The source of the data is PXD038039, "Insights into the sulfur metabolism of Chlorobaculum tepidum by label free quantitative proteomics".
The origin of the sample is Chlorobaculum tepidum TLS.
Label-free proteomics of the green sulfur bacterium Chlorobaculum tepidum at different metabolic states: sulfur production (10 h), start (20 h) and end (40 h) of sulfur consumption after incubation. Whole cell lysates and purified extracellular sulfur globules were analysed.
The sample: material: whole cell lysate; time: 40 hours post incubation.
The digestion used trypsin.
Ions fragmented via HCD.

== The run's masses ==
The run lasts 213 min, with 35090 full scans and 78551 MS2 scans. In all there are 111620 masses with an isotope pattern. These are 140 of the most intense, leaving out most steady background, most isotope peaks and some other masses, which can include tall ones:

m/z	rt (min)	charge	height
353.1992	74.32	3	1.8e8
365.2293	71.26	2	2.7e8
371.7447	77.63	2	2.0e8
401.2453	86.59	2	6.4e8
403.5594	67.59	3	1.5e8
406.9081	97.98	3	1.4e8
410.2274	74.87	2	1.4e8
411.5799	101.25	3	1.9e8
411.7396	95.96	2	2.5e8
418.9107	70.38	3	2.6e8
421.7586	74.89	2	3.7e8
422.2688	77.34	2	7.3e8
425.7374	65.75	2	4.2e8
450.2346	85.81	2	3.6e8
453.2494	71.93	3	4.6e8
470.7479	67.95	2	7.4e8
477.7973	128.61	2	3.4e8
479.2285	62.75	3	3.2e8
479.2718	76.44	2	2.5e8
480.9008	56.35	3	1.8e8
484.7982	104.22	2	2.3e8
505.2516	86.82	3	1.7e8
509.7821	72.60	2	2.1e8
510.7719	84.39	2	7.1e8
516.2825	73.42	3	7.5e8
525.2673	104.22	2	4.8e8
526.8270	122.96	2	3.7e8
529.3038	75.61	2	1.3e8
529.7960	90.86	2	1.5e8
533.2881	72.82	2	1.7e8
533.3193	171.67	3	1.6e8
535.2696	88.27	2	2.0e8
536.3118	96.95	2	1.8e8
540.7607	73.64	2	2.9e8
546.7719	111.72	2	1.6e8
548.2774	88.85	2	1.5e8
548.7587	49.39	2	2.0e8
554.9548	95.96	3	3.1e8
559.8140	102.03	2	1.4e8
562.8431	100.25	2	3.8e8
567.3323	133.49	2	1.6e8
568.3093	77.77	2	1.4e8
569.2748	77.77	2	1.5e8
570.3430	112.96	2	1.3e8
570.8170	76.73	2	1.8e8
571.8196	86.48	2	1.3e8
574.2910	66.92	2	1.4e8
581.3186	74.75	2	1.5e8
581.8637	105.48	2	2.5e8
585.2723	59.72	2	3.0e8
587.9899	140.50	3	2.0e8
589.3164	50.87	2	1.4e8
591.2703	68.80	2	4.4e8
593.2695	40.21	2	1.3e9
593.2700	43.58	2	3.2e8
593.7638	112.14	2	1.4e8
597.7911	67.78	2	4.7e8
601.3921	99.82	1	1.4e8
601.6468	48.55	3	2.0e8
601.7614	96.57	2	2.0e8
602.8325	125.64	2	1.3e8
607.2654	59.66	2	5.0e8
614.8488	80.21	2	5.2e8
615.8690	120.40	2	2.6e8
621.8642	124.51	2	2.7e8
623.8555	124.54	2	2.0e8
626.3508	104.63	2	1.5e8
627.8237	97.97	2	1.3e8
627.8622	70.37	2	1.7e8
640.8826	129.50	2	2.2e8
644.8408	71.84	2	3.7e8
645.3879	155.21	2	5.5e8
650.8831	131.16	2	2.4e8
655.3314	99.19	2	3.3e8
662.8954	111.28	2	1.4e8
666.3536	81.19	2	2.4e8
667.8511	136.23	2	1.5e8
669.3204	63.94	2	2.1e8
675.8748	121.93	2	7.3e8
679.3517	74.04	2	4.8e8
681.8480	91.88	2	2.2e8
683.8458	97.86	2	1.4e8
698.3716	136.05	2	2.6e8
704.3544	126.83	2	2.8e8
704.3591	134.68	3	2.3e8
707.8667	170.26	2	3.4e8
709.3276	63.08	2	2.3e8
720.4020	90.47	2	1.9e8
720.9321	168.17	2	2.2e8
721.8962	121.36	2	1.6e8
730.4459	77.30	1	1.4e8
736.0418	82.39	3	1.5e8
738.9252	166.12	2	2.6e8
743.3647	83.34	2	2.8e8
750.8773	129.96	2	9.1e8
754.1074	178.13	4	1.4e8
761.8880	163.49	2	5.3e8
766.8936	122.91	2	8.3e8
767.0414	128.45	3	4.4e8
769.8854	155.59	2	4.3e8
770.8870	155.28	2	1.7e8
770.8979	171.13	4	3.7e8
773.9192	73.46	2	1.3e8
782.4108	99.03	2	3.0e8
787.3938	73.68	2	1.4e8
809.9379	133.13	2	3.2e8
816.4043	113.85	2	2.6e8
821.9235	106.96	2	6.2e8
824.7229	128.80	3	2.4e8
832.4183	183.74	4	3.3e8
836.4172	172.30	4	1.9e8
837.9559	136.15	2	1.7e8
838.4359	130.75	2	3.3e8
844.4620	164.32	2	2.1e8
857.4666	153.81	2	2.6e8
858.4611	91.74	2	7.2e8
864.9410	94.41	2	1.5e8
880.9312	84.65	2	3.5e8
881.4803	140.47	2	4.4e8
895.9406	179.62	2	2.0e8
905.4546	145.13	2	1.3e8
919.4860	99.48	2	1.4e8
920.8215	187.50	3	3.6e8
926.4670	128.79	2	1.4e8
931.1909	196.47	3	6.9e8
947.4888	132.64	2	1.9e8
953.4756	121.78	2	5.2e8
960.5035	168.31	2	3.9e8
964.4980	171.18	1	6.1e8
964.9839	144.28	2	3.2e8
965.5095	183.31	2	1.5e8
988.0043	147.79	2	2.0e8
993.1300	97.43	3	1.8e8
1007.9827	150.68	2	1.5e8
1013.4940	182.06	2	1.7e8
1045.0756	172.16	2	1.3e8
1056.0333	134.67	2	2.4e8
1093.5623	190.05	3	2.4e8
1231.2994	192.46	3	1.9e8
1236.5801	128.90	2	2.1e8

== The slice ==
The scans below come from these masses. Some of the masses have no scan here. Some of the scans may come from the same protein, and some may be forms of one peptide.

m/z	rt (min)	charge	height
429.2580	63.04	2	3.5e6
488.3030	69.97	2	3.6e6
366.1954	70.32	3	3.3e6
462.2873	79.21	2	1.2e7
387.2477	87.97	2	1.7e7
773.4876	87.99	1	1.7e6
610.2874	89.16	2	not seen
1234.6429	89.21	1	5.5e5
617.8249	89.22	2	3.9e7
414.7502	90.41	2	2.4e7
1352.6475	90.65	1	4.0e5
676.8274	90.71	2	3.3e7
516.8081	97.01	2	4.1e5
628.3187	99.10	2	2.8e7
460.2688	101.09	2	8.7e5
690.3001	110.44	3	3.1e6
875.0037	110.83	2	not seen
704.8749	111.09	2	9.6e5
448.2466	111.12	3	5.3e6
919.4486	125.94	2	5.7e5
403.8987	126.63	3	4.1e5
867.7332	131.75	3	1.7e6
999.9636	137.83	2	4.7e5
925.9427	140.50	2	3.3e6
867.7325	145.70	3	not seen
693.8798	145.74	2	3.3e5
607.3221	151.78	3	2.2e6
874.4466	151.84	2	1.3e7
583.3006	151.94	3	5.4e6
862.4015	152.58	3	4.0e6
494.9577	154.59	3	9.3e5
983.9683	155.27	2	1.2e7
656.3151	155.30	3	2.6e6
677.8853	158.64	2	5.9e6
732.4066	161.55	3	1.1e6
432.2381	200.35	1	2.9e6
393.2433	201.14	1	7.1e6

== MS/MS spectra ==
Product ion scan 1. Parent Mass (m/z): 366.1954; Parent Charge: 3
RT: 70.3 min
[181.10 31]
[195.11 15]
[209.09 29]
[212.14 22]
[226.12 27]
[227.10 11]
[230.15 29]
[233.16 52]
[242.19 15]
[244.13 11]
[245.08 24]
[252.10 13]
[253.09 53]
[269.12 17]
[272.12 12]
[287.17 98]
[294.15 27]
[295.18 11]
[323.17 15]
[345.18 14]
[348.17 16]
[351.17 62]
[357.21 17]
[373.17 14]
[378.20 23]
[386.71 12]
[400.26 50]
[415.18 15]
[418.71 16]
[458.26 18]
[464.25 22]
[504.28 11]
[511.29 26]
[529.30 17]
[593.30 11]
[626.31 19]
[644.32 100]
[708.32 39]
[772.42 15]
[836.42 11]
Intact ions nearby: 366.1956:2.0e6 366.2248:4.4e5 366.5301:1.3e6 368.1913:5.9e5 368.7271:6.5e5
What it could be:
  FLKDELGM(ox)K [99%]
From: Light-independent protochlorophyllide reductase subunit B (bchB, Q9F715)
Ions assigned: y2-CH4SO = 230.15, a2 = 233.16, b4-NH3^2+ = 244.13, y3-CH4SO = 287.17, y2 = 294.15, y3 = 351.17, internal-LKD = 357.21, internal-KDE = 373.17, y7-CH4SO^2+ = 386.71, y4-CH4SO = 400.26, internal-DELG = 415.18, y7^2+ = 418.71, y4 = 464.25, b4 = 504.28, y5-CH4SO = 529.30, y5 = 593.30, y6-CH4SO = 644.32, y6 = 708.32, y7-CH4SO = 772.42, y7 = 836.42

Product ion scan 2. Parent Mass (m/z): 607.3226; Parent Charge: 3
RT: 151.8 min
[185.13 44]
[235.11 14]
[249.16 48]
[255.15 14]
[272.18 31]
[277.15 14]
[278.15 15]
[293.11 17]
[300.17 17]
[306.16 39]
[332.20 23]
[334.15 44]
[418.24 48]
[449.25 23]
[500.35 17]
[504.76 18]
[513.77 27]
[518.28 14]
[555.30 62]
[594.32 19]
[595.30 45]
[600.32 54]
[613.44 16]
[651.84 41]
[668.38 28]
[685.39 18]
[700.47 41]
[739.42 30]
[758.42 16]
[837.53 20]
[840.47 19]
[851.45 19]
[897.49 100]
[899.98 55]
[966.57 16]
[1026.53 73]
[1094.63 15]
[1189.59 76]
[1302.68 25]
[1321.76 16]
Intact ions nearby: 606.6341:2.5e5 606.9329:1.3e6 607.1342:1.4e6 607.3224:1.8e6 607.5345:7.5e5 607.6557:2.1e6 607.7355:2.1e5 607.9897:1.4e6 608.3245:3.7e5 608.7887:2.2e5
What it could be:
  LAFWLYEGTALHGVSR [99%]
From: Light-independent protochlorophyllide reductase subunit B (bchB, Q9F715)
Ions assigned: b2 = 185.13, internal-LY-CO = 249.16, internal-WL-CO = 272.18, internal-LY = 277.15, y5^2+ = 278.15, internal-YE = 293.11, internal-WL = 300.17, internal-FW-CO = 306.16, b3 = 332.20, internal-FW = 334.15, y4 = 418.24, y9^2+ = 449.25, y10-H2O^2+ = 504.76, y10^2+ = 513.77, b4 = 518.28, y5 = 555.30, y11^2+ = 595.30, y12^2+ = 651.84, y6 = 668.38, y7 = 739.42, y8 = 840.47, y9 = 897.49, y10 = 1026.53, y11 = 1189.59, y12 = 1302.68

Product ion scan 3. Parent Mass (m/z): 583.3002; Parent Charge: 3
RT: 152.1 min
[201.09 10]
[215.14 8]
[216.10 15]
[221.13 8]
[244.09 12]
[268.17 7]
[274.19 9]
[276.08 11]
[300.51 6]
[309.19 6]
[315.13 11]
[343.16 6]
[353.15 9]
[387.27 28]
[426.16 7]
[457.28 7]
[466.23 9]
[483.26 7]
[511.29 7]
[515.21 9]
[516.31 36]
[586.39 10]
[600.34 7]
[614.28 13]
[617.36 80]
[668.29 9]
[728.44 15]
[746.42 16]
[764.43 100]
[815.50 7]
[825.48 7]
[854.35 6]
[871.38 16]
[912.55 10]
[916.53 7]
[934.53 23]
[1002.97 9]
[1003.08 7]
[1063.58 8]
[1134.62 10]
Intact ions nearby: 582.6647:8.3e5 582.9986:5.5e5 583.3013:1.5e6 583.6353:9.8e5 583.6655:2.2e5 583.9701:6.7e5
What it could be:
  VAENEAAEGLFTELVR [99%]
From: Light-independent protochlorophyllide reductase subunit B (bchB, Q9F715)
Ions assigned: internal-AE = 201.09, internal-EN-CO = 216.10, internal-EN = 244.09, y2 = 274.19, y5^2+ = 309.19, internal-AEN = 315.13, y3 = 387.27, y4 = 516.31, y5-NH3 = 600.34, b6 = 614.28, y5 = 617.36, b7-NH3 = 668.29, y6-H2O = 746.42, y6 = 764.43, b9-NH3 = 854.35, b9 = 871.38, y8-H2O = 916.53, y8 = 934.53, y9 = 1063.58, y10 = 1134.62

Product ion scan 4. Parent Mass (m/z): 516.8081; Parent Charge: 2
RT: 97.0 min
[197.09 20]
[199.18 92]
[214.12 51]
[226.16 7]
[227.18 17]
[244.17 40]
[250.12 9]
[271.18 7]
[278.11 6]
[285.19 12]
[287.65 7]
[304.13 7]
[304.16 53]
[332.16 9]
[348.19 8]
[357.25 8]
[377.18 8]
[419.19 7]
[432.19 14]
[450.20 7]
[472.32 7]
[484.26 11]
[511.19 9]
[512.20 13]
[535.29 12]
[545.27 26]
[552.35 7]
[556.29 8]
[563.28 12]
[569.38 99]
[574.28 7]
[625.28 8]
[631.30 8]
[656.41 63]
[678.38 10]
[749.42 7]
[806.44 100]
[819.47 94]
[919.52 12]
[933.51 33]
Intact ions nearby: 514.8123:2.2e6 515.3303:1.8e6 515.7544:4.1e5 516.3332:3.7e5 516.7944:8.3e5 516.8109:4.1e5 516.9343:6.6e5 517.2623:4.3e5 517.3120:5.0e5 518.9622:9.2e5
What it could be:
  IIGAGTYLPK [99%]
From: Light-independent protochlorophyllide reductase subunit B (bchB, Q9F715)
Ions assigned: a2 = 199.18, y2-H2O = 226.16, b2 = 227.18, y2 = 244.17, y3 = 357.25, y6 = 678.38, y7 = 749.42, y8 = 806.44, y9 = 919.52
Looks chimeric with: VNYSPLAIR/2 at m/z 516.79, with b2 = 214.12, b3 = 377.18, y4 = 472.32, y5 = 569.38, y6 = 656.41, y7 = 819.47, y8 = 933.51

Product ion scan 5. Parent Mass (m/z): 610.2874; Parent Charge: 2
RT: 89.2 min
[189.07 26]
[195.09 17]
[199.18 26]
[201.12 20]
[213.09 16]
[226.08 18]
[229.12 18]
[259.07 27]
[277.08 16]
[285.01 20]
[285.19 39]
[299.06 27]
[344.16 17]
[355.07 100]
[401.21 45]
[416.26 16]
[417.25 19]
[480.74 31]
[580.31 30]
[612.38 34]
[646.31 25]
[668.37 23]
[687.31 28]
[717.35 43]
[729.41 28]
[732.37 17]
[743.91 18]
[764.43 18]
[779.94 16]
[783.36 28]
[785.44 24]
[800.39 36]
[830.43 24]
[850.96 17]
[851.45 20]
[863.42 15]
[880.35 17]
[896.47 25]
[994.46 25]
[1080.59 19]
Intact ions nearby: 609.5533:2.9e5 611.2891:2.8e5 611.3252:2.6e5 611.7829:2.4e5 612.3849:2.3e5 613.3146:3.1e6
What it could be:
  GMAPMAM(ox)PELR [90%]
From: Light-independent protochlorophyllide reductase subunit B (bchB, Q9F715)
Ions assigned: b2 = 189.07, y3 = 417.25, y8^2+ = 480.74, y6-CH4SO = 668.37, y6 = 732.37, y7 = 863.42, y8-CH4SO = 896.47
Looks chimeric with: EM(ox)ILADDIAGR/2 at m/z 610.30, with b2 = 277.08, y4 = 416.26, y6 = 646.31, y7 = 717.35, y8 = 830.43

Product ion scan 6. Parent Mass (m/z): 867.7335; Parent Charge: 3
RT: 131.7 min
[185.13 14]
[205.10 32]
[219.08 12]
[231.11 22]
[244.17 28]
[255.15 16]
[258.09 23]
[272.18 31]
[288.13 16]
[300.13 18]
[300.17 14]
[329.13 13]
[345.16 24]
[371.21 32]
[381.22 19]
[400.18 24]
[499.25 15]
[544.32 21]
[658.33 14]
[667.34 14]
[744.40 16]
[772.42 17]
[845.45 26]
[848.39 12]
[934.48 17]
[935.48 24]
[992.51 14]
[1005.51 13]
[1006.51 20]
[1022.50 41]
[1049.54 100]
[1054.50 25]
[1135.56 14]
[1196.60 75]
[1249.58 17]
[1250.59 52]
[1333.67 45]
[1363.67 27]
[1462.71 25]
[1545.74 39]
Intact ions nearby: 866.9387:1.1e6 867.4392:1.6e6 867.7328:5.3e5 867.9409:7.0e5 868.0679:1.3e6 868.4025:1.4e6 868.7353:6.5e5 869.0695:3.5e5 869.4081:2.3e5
What it could be:
  FGMSAPSSQVM(ox)EHFGFTAENIAAR [85%]
  FGM(ox)SAPSSQVMEHFGFTAENIAAR [5%]
Positional isomers that this scan does not fully resolve.
From: Transketolase (tkt, Q8KBB9)
Ions assigned for the first candidate: internal-IA = 185.13, b2 = 205.10, internal-MS = 219.08, y3-NH3 = 300.17, internal-PSSQ = 400.18, internal-PSSQV = 499.25, y5 = 544.32, y12-H2O^2+ = 658.33, y12^2+ = 667.34, y7 = 744.40, y8 = 845.45, y9 = 992.51, y19-CH4SO^2+ = 1022.50, y10 = 1049.54, y19^2+ = 1054.50, y11 = 1196.60, y12 = 1333.67, y13 = 1462.71, y14-CH4SO = 1545.74

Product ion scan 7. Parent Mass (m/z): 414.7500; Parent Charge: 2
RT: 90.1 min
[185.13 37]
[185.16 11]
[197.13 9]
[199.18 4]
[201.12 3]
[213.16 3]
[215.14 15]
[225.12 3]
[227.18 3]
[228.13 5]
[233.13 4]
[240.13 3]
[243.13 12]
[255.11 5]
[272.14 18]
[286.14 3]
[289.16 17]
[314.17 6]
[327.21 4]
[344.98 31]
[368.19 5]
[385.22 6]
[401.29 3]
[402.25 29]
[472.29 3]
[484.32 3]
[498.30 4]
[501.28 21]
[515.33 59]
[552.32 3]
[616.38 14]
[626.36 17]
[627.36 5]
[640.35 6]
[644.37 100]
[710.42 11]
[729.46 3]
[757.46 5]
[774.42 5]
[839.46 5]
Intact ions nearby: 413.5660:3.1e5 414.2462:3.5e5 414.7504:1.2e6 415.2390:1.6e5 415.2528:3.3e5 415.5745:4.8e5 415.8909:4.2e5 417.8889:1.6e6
What it could be:
  ALELLNR [99%]
From: Transketolase (tkt, Q8KBB9)
Ions assigned: b2 = 185.13, internal-LL-CO = 199.18, internal-LE-CO = 215.14, internal-LE-H2O = 225.12, internal-LL = 227.18, internal-LN = 228.13, internal-LE = 243.13, y2-NH3 = 272.14, y2 = 289.16, b3 = 314.17, y3-NH3 = 385.22, y3 = 402.25, y4-NH3 = 498.30, y4 = 515.33, y5-H2O = 626.36, y5 = 644.37, y6 = 757.46

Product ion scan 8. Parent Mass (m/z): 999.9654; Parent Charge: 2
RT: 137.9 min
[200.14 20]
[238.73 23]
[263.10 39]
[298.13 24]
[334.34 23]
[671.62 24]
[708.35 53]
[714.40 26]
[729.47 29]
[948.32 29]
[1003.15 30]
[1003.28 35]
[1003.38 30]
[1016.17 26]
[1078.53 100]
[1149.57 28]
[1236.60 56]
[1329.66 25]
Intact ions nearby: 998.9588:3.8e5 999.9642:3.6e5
What it could be:
  DFSLDGQSAPSSVPW(diox)FAR [35%]
From: Light-independent protochlorophyllide reductase subunit B (bchB, Q9F715), if the peptide is right
Ions assigned: b2 = 263.10, y5 = 708.35, y9 = 1078.53, y10 = 1149.57, y11 = 1236.60

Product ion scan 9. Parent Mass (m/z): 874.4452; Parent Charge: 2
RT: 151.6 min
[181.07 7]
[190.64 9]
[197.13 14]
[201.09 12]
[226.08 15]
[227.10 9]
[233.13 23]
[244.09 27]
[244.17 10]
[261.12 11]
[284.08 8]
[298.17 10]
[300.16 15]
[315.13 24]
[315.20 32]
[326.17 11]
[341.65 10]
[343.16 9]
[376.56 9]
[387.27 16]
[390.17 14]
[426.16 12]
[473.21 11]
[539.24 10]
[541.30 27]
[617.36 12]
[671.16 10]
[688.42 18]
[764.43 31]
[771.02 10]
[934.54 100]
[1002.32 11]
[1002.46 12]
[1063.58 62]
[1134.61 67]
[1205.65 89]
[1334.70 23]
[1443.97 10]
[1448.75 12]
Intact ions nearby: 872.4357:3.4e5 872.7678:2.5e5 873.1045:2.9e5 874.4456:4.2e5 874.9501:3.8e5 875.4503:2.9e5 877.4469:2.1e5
The same neutral mass as scan 3, in a different charge state. Recurring here: scan 3's y3, y5, y6, y8, y9 and y10.
What it could be:
  VAENEAAEGLFTELVR [99%]
From: Light-independent protochlorophyllide reductase subunit B (bchB, Q9F715)
Ions assigned: internal-AE = 201.09, internal-EN-H2O = 226.08, internal-EN = 244.09, b3 = 300.16, internal-AEN = 315.13, y3 = 387.27, y5 = 617.36, y6 = 764.43, y8 = 934.54, y9 = 1063.58, y10 = 1134.61, y11 = 1205.65, y12 = 1334.70

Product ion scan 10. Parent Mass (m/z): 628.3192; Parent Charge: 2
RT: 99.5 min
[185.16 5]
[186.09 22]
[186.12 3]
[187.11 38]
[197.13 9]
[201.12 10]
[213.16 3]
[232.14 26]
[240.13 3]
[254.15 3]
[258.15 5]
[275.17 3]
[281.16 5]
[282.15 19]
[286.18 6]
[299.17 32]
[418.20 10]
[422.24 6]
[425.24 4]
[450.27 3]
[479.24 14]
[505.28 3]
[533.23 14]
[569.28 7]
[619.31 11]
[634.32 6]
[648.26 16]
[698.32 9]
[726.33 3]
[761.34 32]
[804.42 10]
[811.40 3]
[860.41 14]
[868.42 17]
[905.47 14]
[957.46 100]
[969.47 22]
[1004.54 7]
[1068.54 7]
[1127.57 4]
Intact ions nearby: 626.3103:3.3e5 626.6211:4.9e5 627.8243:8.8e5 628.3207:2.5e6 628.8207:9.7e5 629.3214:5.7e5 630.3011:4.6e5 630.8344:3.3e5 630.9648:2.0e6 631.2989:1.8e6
What it could be:
  QGLPVLDDADGR [99%]
From: Transketolase (tkt, Q8KBB9)
Ions assigned: internal-VL-CO = 185.16, b2 = 186.09, internal-PV = 197.13, internal-VL = 213.16, y2 = 232.14, b3-H2O = 281.16, b3-NH3 = 282.15, b3 = 299.17, y4 = 418.20, internal-PVLD = 425.24, y9^2+ = 479.24, y5 = 533.23, p-H2O^2+ = 619.31, y6 = 648.26, y7 = 761.34, y8 = 860.41, y9 = 957.46, y11 = 1127.57
Looks chimeric with: SVVTGIEM(ox)FQK/2 at m/z 627.82, with b2 = 187.11, y2 = 275.17, b3 = 286.18, y3 = 422.24, y4 = 569.28, y5 = 698.32, y6 = 811.40, y7 = 868.42, y8 = 969.47, y9 = 1068.54

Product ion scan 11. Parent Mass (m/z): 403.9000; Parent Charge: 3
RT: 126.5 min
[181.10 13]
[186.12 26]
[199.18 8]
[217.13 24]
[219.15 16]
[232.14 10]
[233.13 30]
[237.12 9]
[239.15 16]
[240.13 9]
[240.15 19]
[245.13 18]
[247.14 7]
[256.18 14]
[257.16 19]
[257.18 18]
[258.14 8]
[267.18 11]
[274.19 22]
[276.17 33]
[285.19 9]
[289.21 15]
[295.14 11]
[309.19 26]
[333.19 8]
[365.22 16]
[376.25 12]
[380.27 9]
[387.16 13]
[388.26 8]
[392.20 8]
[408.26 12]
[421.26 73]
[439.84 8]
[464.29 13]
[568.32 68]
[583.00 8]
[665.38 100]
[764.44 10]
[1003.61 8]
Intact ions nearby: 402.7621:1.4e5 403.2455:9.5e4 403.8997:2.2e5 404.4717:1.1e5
What it could be:
  M(ox)LGKVPFFVR [99%]
From: Light-independent protochlorophyllide reductase subunit B (bchB, Q9F715)
Ions assigned: internal-GK = 186.12, internal-PF-CO = 217.13, internal-FV-CO = 219.15, a2 = 233.13, internal-PF = 245.13, internal-FV = 247.14, y2-H2O = 256.18, y2-NH3 = 257.16, y2 = 274.19, internal-GKV = 285.19, internal-FF = 295.14, y5^2+ = 333.19, internal-PFF = 392.20, y3 = 421.26, y4 = 568.32, y5 = 665.38, y6 = 764.44

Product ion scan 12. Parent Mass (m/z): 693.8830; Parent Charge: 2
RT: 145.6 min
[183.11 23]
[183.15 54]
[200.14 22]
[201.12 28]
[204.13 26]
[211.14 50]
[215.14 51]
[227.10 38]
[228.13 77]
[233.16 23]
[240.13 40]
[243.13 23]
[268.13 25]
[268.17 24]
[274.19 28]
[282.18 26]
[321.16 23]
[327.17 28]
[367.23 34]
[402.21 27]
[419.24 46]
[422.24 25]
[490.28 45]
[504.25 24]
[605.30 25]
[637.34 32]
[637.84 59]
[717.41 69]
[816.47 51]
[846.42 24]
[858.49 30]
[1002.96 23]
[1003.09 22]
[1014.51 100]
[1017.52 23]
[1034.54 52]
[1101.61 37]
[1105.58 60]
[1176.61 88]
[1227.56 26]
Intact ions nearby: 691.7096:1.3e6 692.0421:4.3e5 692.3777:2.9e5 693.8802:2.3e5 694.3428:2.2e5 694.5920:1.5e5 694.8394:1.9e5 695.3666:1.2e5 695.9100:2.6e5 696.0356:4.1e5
What it could be:
  LPAAW(diox)VNIAPFR [90%]
From: Light-independent protochlorophyllide reductase subunit B (bchB, Q9F715)
Ions assigned: a2 = 183.15, internal-NI-CO = 200.14, b2 = 211.14, internal-NI = 228.13, internal-PAA = 240.13, b3 = 282.18, y3-NH3 = 402.21, y3 = 419.24, y4 = 490.28, y11^2+ = 637.34, y6 = 717.41, y7 = 816.47, y8-NH3 = 1017.52, y8 = 1034.54, y9 = 1105.58, y10 = 1176.61

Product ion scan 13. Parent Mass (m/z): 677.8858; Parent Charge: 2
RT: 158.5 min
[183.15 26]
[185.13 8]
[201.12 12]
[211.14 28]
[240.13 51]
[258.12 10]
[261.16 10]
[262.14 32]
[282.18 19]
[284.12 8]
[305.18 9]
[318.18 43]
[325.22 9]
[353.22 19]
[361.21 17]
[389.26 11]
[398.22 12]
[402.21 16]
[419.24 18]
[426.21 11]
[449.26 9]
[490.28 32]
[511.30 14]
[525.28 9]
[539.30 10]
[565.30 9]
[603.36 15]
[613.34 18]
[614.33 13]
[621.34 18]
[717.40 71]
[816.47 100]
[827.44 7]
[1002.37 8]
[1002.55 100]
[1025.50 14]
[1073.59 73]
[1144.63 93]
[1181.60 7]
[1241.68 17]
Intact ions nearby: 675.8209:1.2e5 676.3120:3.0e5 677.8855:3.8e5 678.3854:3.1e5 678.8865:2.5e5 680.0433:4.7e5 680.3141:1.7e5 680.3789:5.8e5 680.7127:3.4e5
Relative to scan 12, the neutral mass is about 31.99 Da lighter. Shared peaks include that scan's b2, b3, y3, y4, y6 and y7. Moved by the same mass, divided by the ion's charge: that scan's y8 to 1002.55, y9 to 1073.59, y10 to 1144.63, y11^2+ to 621.34.
What it could be:
  LPAAWVNIAPFR [99%]
From: Light-independent protochlorophyllide reductase subunit B (bchB, Q9F715)
Ions assigned: a2 = 183.15, internal-IA = 185.13, b2 = 211.14, internal-PAA = 240.13, internal-AW = 258.12, b3 = 282.18, a4 = 325.22, b4 = 353.22, y3-NH3 = 402.21, y3 = 419.24, internal-PAAW = 426.21, y4 = 490.28, a5 = 511.30, internal-PAAWV = 525.28, b5 = 539.30, y5 = 603.36, y11^2+ = 621.34, y6 = 717.40, y7 = 816.47, y8 = 1002.55, y9 = 1073.59, y10 = 1144.63, y11 = 1241.68

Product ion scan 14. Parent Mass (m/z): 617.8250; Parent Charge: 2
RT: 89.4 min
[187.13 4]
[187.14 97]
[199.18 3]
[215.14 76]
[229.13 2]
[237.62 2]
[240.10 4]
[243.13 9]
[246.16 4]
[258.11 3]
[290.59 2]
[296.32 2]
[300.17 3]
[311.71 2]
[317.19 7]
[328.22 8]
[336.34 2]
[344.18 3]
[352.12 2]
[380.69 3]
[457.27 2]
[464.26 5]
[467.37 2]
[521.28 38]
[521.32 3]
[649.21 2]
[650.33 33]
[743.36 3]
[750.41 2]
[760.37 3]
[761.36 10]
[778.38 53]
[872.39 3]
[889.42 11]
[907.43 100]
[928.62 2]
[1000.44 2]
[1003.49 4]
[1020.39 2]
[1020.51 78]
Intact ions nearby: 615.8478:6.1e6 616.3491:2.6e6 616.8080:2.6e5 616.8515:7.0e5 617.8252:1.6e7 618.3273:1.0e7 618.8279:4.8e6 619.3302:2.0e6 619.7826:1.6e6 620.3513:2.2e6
What it could be:
  TLIEQEGFAAR [99%]
From: Transketolase (tkt, Q8KBB9)
Ions assigned: a2 = 187.14, b2 = 215.14, y2-NH3 = 229.13, internal-EQ-H2O = 240.10, internal-IE = 243.13, y2 = 246.16, internal-EQ = 258.11, y3-NH3 = 300.17, y3 = 317.19, b3 = 328.22, y7-H2O^2+ = 380.69, b4 = 457.27, y4 = 464.26, y5 = 521.28, y6 = 650.33, y7-H2O = 760.37, y7-NH3 = 761.36, y7 = 778.38, y8-H2O = 889.42, y8 = 907.43, y9-NH3 = 1003.49, y9 = 1020.51

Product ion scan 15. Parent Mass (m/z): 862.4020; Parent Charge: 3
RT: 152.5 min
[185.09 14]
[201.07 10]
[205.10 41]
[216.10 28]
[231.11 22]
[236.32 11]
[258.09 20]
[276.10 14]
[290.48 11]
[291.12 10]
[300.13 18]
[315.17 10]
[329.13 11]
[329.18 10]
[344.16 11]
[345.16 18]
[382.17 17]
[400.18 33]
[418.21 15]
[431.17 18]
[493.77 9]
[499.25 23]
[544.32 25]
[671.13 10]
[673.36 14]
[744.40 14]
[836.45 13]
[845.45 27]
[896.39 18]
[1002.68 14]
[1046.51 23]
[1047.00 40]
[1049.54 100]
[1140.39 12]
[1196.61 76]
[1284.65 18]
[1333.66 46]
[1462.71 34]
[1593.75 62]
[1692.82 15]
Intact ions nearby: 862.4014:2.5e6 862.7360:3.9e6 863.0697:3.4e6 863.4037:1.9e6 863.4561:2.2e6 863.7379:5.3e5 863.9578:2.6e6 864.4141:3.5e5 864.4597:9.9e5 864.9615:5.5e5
Compared with scan 6, this peptide measures about 15.99 Da lighter. Recurring here: scan 6's b2, y5, y7, y8, y10, y11, y12 and y13. Moved by the same mass, divided by the ion's charge: scan 6's y19^2+ to 1046.51.
What it could be:
  FGMSAPSSQVMEHFGFTAENIAAR [99%]
From: Transketolase (tkt, Q8KBB9)
Ions assigned: internal-PS = 185.09, b2 = 205.10, internal-SQ = 216.10, internal-GMS-H2O = 258.09, internal-GMS = 276.10, internal-SQV = 315.17, internal-PSSQ = 400.18, internal-PSSQV = 499.25, y5 = 544.32, y6 = 673.36, y7 = 744.40, y8 = 845.45, y19^2+ = 1046.51, y19^2+ iso1 = 1047.00, y10 = 1049.54, y11 = 1196.61, y12 = 1333.66, y13 = 1462.71, y14 = 1593.75, y15 = 1692.82

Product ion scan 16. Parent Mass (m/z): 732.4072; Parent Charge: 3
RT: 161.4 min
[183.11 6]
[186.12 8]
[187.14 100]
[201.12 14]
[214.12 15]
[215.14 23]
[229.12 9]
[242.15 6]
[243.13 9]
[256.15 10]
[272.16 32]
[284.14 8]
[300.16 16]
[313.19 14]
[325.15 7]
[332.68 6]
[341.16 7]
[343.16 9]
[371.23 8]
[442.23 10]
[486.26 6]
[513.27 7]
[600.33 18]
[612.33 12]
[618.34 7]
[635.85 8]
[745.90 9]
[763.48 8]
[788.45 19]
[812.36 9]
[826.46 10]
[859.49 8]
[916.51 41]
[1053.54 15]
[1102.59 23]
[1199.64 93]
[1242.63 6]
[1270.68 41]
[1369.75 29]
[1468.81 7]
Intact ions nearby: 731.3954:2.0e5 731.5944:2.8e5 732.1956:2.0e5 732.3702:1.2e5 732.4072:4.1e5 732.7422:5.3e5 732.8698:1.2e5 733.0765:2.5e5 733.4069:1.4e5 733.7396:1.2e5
What it could be:
  TLGIEVNVVAPWGAGIDDLKK [99%]
From: Light-independent protochlorophyllide reductase subunit B (bchB, Q9F715)
Ions assigned: internal-VN-CO = 186.12, a2 = 187.14, internal-EV-CO = 201.12, internal-VN = 214.12, b2 = 215.14, internal-EV = 229.12, internal-IE = 243.13, internal-PW-CO = 256.15, b3 = 272.16, internal-PW = 284.14, internal-GIE = 300.16, internal-VNV = 313.19, internal-EVN-H2O = 325.15, internal-PWG = 341.16, internal-EVN = 343.16, internal-EVNV = 442.23, y11^2+ = 600.33, y5 = 618.34, y12^2+ = 635.85, y7 = 788.45, b8 = 826.46, y8 = 859.49, y9 = 916.51, y10 = 1102.59, y11 = 1199.64, y12 = 1270.68, y13 = 1369.75, y14 = 1468.81

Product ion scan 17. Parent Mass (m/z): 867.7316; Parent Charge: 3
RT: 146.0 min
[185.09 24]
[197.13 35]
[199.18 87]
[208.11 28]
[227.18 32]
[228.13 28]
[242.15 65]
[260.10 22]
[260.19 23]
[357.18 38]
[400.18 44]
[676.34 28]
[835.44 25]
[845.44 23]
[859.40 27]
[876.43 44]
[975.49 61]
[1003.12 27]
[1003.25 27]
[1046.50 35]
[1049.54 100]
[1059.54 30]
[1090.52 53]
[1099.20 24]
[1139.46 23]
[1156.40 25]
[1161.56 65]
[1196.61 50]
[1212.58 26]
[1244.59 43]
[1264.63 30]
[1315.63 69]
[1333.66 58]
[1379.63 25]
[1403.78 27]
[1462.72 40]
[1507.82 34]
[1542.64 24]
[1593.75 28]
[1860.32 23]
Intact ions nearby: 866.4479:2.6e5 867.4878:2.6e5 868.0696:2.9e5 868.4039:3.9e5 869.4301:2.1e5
The same precursor as scan 6, but 14 min later. A modification may sit on another residue here, which would move the fragments between the two sites. Shared peaks include scan 6's y8, y10, y11, y12 and y13.
What it could be:
  FGM(ox)SAPSSQVMEHFGFTAENIAAR [90%]
From: Transketolase (tkt, Q8KBB9)
Ions assigned: internal-ENI = 357.18, internal-PSSQ = 400.18, y8 = 845.44, y9-NH3 = 975.49, y19^2+ = 1046.50, y10 = 1049.54, y11 = 1196.61, y12-H2O = 1315.63, y12 = 1333.66, y13 = 1462.72, y14 = 1593.75

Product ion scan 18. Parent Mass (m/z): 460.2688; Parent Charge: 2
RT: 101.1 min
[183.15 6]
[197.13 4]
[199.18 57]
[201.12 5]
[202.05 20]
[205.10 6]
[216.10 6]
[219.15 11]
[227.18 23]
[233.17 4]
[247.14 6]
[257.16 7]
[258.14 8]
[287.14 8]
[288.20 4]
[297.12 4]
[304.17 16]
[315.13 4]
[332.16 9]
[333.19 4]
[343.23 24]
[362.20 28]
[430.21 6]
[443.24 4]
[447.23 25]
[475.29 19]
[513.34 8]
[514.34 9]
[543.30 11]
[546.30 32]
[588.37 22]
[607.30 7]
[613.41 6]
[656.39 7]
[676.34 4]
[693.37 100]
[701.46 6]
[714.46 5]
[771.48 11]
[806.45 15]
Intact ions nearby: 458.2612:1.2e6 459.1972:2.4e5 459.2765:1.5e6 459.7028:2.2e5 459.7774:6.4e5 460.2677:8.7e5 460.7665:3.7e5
What it could be: not identified

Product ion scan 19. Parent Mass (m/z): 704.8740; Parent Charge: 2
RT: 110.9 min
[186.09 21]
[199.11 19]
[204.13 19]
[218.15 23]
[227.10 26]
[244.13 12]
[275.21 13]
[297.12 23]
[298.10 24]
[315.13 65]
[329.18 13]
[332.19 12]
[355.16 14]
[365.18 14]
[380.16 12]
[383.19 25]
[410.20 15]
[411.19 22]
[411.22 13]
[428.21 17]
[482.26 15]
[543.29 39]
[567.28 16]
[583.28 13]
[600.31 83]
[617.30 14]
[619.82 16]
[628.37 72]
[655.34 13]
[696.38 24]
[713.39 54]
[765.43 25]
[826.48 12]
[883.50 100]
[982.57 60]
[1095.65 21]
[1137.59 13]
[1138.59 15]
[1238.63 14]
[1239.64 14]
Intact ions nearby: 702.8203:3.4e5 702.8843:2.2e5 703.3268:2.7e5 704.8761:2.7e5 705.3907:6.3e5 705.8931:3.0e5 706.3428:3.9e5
What it could be:
  VATGSEVHPALEAK [99%]
From: Transketolase (tkt, Q8KBB9)
Ions assigned: y2 = 218.15, b4 = 329.18, y12^2+ = 619.82, y6 = 628.37, y13^2+ = 655.34, y7 = 765.43, y11 = 1137.59, y11 iso1 = 1138.59, y12 = 1238.63, y12 iso1 = 1239.64

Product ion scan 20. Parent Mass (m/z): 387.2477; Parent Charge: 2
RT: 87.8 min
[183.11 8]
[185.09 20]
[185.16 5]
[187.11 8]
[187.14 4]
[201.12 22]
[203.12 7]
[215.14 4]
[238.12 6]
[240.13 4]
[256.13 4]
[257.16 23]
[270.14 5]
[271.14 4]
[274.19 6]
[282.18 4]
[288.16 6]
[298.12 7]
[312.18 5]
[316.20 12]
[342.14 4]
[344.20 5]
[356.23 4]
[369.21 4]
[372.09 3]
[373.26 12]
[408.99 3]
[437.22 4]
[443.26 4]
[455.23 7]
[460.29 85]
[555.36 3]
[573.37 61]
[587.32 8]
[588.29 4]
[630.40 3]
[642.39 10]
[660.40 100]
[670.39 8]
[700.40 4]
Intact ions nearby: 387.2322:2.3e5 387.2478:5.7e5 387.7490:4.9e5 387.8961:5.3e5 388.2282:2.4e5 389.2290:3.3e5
What it could be:
  LSISVVR [99%]
From: Light-independent protochlorophyllide reductase subunit B (bchB, Q9F715)
Ions assigned: b2-H2O = 183.11, internal-SV = 187.11, b2 = 201.12, y2-NH3 = 257.16, internal-SIS-H2O = 270.14, y2 = 274.19, internal-SIS = 288.16, y3-NH3 = 356.23, y3 = 373.26, y4-NH3 = 443.26, y4 = 460.29, y5-H2O = 555.36, y5 = 573.37, y6-H2O = 642.39, y6 = 660.40

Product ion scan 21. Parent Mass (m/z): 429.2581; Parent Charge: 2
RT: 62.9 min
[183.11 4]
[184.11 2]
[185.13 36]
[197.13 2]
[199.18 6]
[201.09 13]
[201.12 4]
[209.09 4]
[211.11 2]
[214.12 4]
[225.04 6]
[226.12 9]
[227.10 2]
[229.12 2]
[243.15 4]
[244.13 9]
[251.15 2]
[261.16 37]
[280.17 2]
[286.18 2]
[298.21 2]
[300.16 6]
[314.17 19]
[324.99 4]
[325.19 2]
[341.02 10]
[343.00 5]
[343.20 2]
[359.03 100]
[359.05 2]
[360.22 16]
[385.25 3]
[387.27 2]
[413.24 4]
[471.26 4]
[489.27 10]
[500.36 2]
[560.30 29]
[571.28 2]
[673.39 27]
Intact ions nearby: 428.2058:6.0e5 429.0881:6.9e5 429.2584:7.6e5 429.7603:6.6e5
What it could be:
  AIIAEVNK [99%]
From: Light-independent protochlorophyllide reductase subunit B (bchB, Q9F715)
Ions assigned: b2 = 185.13, internal-AE = 201.09, internal-EV-CO = 201.12, internal-EV-H2O = 211.11, internal-VN = 214.12, internal-EV = 229.12, y2-H2O = 243.15, y2-NH3 = 244.13, y2 = 261.16, b3 = 298.21, internal-AEV = 300.16, internal-IAE = 314.17, y3-NH3 = 343.20, y3 = 360.22, internal-IAEV = 413.24, y4-H2O = 471.26, y4 = 489.27, y5 = 560.30, y6 = 673.39

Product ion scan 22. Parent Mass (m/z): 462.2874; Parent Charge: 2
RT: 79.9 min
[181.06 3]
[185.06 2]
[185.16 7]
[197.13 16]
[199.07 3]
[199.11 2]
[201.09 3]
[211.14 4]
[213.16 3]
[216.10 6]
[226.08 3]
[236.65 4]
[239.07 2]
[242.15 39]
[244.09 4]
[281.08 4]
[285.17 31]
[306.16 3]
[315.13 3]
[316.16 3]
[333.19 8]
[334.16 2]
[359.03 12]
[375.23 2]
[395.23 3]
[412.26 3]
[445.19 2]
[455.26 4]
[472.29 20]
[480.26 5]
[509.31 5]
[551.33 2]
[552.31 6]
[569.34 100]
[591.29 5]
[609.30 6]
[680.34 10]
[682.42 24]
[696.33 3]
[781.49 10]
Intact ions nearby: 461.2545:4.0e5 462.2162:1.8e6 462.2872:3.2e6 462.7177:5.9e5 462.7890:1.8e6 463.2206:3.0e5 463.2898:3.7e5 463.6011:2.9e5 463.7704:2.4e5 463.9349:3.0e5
What it could be:
  AAVLPPTVR [99%]
From: Transketolase (tkt, Q8KBB9)
Ions assigned: internal-VL-CO = 185.16, internal-PT = 199.11, internal-LP = 211.14, internal-VL = 213.16, y4^2+ = 236.65, b3 = 242.15, y5^2+ = 285.17, y3 = 375.23, internal-PPTV = 395.23, y4-NH3 = 455.26, y4 = 472.29, y5-H2O = 551.33, y5-NH3 = 552.31, y5 = 569.34, y6 = 682.42, y7 = 781.49

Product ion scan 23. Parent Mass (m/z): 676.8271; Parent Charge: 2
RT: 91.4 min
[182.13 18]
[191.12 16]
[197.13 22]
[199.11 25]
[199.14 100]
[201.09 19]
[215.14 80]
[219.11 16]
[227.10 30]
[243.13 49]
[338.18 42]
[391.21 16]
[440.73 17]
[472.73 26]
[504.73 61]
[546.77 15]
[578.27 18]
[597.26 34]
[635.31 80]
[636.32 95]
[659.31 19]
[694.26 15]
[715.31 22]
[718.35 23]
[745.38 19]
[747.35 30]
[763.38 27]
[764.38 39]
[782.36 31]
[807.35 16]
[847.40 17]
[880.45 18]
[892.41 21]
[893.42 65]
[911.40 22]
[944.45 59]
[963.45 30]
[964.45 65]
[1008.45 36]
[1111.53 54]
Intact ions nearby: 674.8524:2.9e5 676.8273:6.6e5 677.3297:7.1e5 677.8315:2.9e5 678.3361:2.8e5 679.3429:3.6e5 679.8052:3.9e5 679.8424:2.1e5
What it could be:
  ELFAEQPAEYR [99%]
From: Transketolase (tkt, Q8KBB9)
Ions assigned: a2 = 215.14, b2 = 243.13, y2 = 338.18, y9-H2O^2+ = 546.77, y5 = 635.31, y6 = 763.38, y7 = 892.41, y8 = 963.45

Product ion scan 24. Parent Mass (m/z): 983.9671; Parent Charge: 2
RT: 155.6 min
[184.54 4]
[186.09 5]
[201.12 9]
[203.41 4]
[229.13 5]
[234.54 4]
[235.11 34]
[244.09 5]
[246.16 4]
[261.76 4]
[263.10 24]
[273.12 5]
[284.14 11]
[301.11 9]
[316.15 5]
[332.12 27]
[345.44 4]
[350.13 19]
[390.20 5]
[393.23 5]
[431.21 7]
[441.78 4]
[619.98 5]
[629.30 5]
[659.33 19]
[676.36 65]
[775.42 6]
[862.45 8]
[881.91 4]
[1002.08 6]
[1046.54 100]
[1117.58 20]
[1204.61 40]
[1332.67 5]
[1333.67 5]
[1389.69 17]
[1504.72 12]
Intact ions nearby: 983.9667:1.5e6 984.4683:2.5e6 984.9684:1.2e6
What it could be:
  DFSLDGQSAPSSVPWFAR [99%]
From: Light-independent protochlorophyllide reductase subunit B (bchB, Q9F715)
Ions assigned: internal-GQ = 186.09, internal-SL = 201.12, y2-NH3 = 229.13, a2 = 235.11, y2 = 246.16, b2 = 263.10, internal-GQS = 273.12, internal-PW = 284.14, internal-DGQ = 301.11, internal-SLD = 316.15, b3-H2O = 332.12, b3 = 350.13, y3 = 393.23, internal-PWF = 431.21, y5-NH3 = 659.33, y5 = 676.36, y6 = 775.42, y7 = 862.45, y9 = 1046.54, y10 = 1117.58, y11 = 1204.61, y12 = 1332.67, y12 iso1 = 1333.67, y13 = 1389.69, y14 = 1504.72

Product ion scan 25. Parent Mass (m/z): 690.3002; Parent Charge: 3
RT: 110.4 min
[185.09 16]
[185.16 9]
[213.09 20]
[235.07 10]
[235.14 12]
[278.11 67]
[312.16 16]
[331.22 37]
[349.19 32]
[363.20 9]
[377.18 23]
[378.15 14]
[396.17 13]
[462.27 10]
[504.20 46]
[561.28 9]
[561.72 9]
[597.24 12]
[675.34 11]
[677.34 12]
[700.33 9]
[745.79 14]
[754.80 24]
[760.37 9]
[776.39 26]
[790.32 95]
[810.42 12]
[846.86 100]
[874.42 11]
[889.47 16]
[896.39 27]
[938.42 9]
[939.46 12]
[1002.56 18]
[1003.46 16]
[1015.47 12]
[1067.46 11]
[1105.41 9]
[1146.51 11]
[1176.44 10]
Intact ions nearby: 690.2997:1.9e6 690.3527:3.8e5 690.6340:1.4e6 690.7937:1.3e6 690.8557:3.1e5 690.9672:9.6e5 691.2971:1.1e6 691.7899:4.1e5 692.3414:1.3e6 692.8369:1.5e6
What it could be:
  GGYVLAEWADTDDDDDRR [99%]
From: Transketolase (tkt, Q8KBB9)
Ions assigned: b3 = 278.11, y2 = 331.22, a4 = 349.19, b4 = 377.18, y6^2+ = 396.17, y8^2+ = 504.20, y4 = 561.28, y9^2+ = 561.72, y10^2+ = 597.24, y12-H2O^2+ = 745.79, y12^2+ = 754.80, y13^2+ = 790.32, y14^2+ = 846.86, y15^2+ = 896.39, y9-NH3 = 1105.41, y10-NH3 = 1176.44

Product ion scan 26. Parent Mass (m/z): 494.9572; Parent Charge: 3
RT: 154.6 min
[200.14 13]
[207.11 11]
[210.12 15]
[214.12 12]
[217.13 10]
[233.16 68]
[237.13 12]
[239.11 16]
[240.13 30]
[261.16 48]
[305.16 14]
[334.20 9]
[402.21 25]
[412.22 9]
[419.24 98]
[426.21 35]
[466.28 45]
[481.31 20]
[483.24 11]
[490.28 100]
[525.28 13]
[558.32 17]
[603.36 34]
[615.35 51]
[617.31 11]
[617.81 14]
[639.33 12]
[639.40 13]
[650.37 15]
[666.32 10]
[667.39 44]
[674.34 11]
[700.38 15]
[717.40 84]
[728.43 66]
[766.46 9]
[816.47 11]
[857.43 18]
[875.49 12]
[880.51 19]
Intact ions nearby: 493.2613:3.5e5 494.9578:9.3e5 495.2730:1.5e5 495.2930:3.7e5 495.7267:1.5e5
Against scan 13, the neutral mass is about 128.09 Da heavier. The peaks in common include that scan's y3, y4, y5, y6 and y7. Moved by the same mass: scan 13's b4 to 481.31 (b5 here), b5 to 667.39 (b6 here).
What it could be:
  KLPAAWVNIAPFR [99%]
From: Light-independent protochlorophyllide reductase subunit B (bchB, Q9F715)
Ions assigned: y3^2+ = 210.12, internal-VN = 214.12, internal-PAA = 240.13, y2-NH3 = 305.16, b6^2+ = 334.20, y3-NH3 = 402.21, y3 = 419.24, internal-PAAW = 426.21, b5 = 481.31, y4 = 490.28, internal-PAAWV = 525.28, y5 = 603.36, internal-PAAWVN = 639.33, a6 = 639.40, b6-NH3 = 650.37, b6 = 667.39, y6-NH3 = 700.38, y6 = 717.40, b7 = 766.46, y7 = 816.47, b8 = 880.51

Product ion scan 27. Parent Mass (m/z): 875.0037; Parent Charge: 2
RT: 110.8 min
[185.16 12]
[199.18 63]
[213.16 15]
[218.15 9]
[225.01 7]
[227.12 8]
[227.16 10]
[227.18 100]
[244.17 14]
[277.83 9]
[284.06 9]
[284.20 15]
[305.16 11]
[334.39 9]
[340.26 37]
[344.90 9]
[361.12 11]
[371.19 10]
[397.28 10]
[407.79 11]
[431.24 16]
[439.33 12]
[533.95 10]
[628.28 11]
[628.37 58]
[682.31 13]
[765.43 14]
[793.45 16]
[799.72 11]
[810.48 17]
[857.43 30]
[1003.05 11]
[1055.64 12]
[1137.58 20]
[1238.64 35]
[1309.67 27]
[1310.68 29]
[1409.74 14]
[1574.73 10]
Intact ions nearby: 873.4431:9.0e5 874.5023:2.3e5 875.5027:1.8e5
What it could be:
  IIIVATGSEVHPALEAK via the M+1 peak [99%]
From: Transketolase (tkt, Q8KBB9)
Ions assigned: internal-IV-CO = 185.16, a2 = 199.18, internal-IV = 213.16, y2 = 218.15, b2 = 227.18, internal-IVA = 284.20, b3 = 340.26, internal-IIVA = 397.28, b4 = 439.33, y6 = 628.37, y7 = 765.43, y11 = 1137.58, y12 = 1238.64, y13 = 1309.67, y13 iso1 = 1310.68

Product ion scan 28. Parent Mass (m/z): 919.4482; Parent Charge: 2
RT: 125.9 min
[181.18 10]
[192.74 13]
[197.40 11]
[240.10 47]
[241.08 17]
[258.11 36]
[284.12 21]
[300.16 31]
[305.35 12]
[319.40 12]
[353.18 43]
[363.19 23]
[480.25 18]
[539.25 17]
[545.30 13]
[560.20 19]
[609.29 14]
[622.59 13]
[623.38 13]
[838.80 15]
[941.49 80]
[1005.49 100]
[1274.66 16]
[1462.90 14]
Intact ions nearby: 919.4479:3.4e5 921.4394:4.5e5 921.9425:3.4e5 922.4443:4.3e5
What it could be:
  EQLEGYLPGELM(ox)VTDK [90%]
From: Light-independent protochlorophyllide reductase subunit B (bchB, Q9F715)
Ions assigned: b2-H2O = 240.10, b2-NH3 = 241.08, b2 = 258.11, internal-PGE = 284.12, internal-LEG = 300.16, b3-H2O = 353.18, y3 = 363.19, b5-H2O = 539.25, y5-CH4SO = 545.30, y5 = 609.29, y9-CH4SO = 941.49, y9 = 1005.49, y12-CH4SO = 1274.66

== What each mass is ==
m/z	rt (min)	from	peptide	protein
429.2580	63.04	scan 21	AIIAEVNK	bchB
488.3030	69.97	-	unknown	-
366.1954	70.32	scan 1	FLKDELGM(ox)K	bchB
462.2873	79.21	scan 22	AAVLPPTVR	tkt
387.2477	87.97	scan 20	LSISVVR	bchB
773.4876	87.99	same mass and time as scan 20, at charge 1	LSISVVR	bchB
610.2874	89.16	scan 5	GMAPMAM(ox)PELR	bchB
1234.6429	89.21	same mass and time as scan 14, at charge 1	TLIEQEGFAAR	tkt
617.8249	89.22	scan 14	TLIEQEGFAAR	tkt
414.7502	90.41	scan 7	ALELLNR	tkt
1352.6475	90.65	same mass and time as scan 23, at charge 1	ELFAEQPAEYR	tkt
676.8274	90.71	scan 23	ELFAEQPAEYR	tkt
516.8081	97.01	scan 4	IIGAGTYLPK	bchB
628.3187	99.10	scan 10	QGLPVLDDADGR	tkt
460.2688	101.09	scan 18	unknown	-
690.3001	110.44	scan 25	GGYVLAEWADTDDDDDRR	tkt
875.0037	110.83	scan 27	IIIVATGSEVHPALEAK via the M+1 peak	tkt
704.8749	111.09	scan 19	VATGSEVHPALEAK	tkt
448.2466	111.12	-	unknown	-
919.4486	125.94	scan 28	EQLEGYLPGELM(ox)VTDK	bchB
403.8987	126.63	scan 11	M(ox)LGKVPFFVR	bchB
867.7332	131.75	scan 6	FGMSAPSSQVM(ox)EHFGFTAENIAAR (site uncertain)	tkt
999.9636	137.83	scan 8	DFSLDGQSAPSSVPW(diox)FAR (only a guess)	bchB, if the peptide is right
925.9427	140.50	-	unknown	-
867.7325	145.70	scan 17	FGM(ox)SAPSSQVMEHFGFTAENIAAR	tkt
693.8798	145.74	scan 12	LPAAW(diox)VNIAPFR	bchB
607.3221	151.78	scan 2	LAFWLYEGTALHGVSR	bchB
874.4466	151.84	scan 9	VAENEAAEGLFTELVR	bchB
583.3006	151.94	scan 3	VAENEAAEGLFTELVR	bchB
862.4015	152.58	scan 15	FGMSAPSSQVMEHFGFTAENIAAR	tkt
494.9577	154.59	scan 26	KLPAAWVNIAPFR	bchB
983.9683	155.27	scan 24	DFSLDGQSAPSSVPWFAR	bchB
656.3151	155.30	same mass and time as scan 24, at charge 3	DFSLDGQSAPSSVPWFAR	bchB
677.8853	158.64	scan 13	LPAAWVNIAPFR	bchB
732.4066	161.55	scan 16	TLGIEVNVVAPWGAGIDDLKK	bchB
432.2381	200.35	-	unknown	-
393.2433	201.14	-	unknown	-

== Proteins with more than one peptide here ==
- Scans 1, 2, 3, 4, 5, 9, 11, 12, 13, 16, 20, 21, 24, 26 and 28: 13 peptides of Light-independent protochlorophyllide reductase subunit B (bchB, Q9F715). These scans cover residues 3-18, 55-61, 127-142, 181-213, 248-255, 261-289, 316-334, 341-356 and 495-504 of its 537 residues. Scan 8 may belong here too.
- Scans 6, 7, 10, 14, 15, 17, 19, 22, 23, 25 and 27: 9 peptides of Transketolase (tkt, Q8KBB9). These scans cover residues 537-548, 556-601, 609-628 and 657-687 of its 688 residues.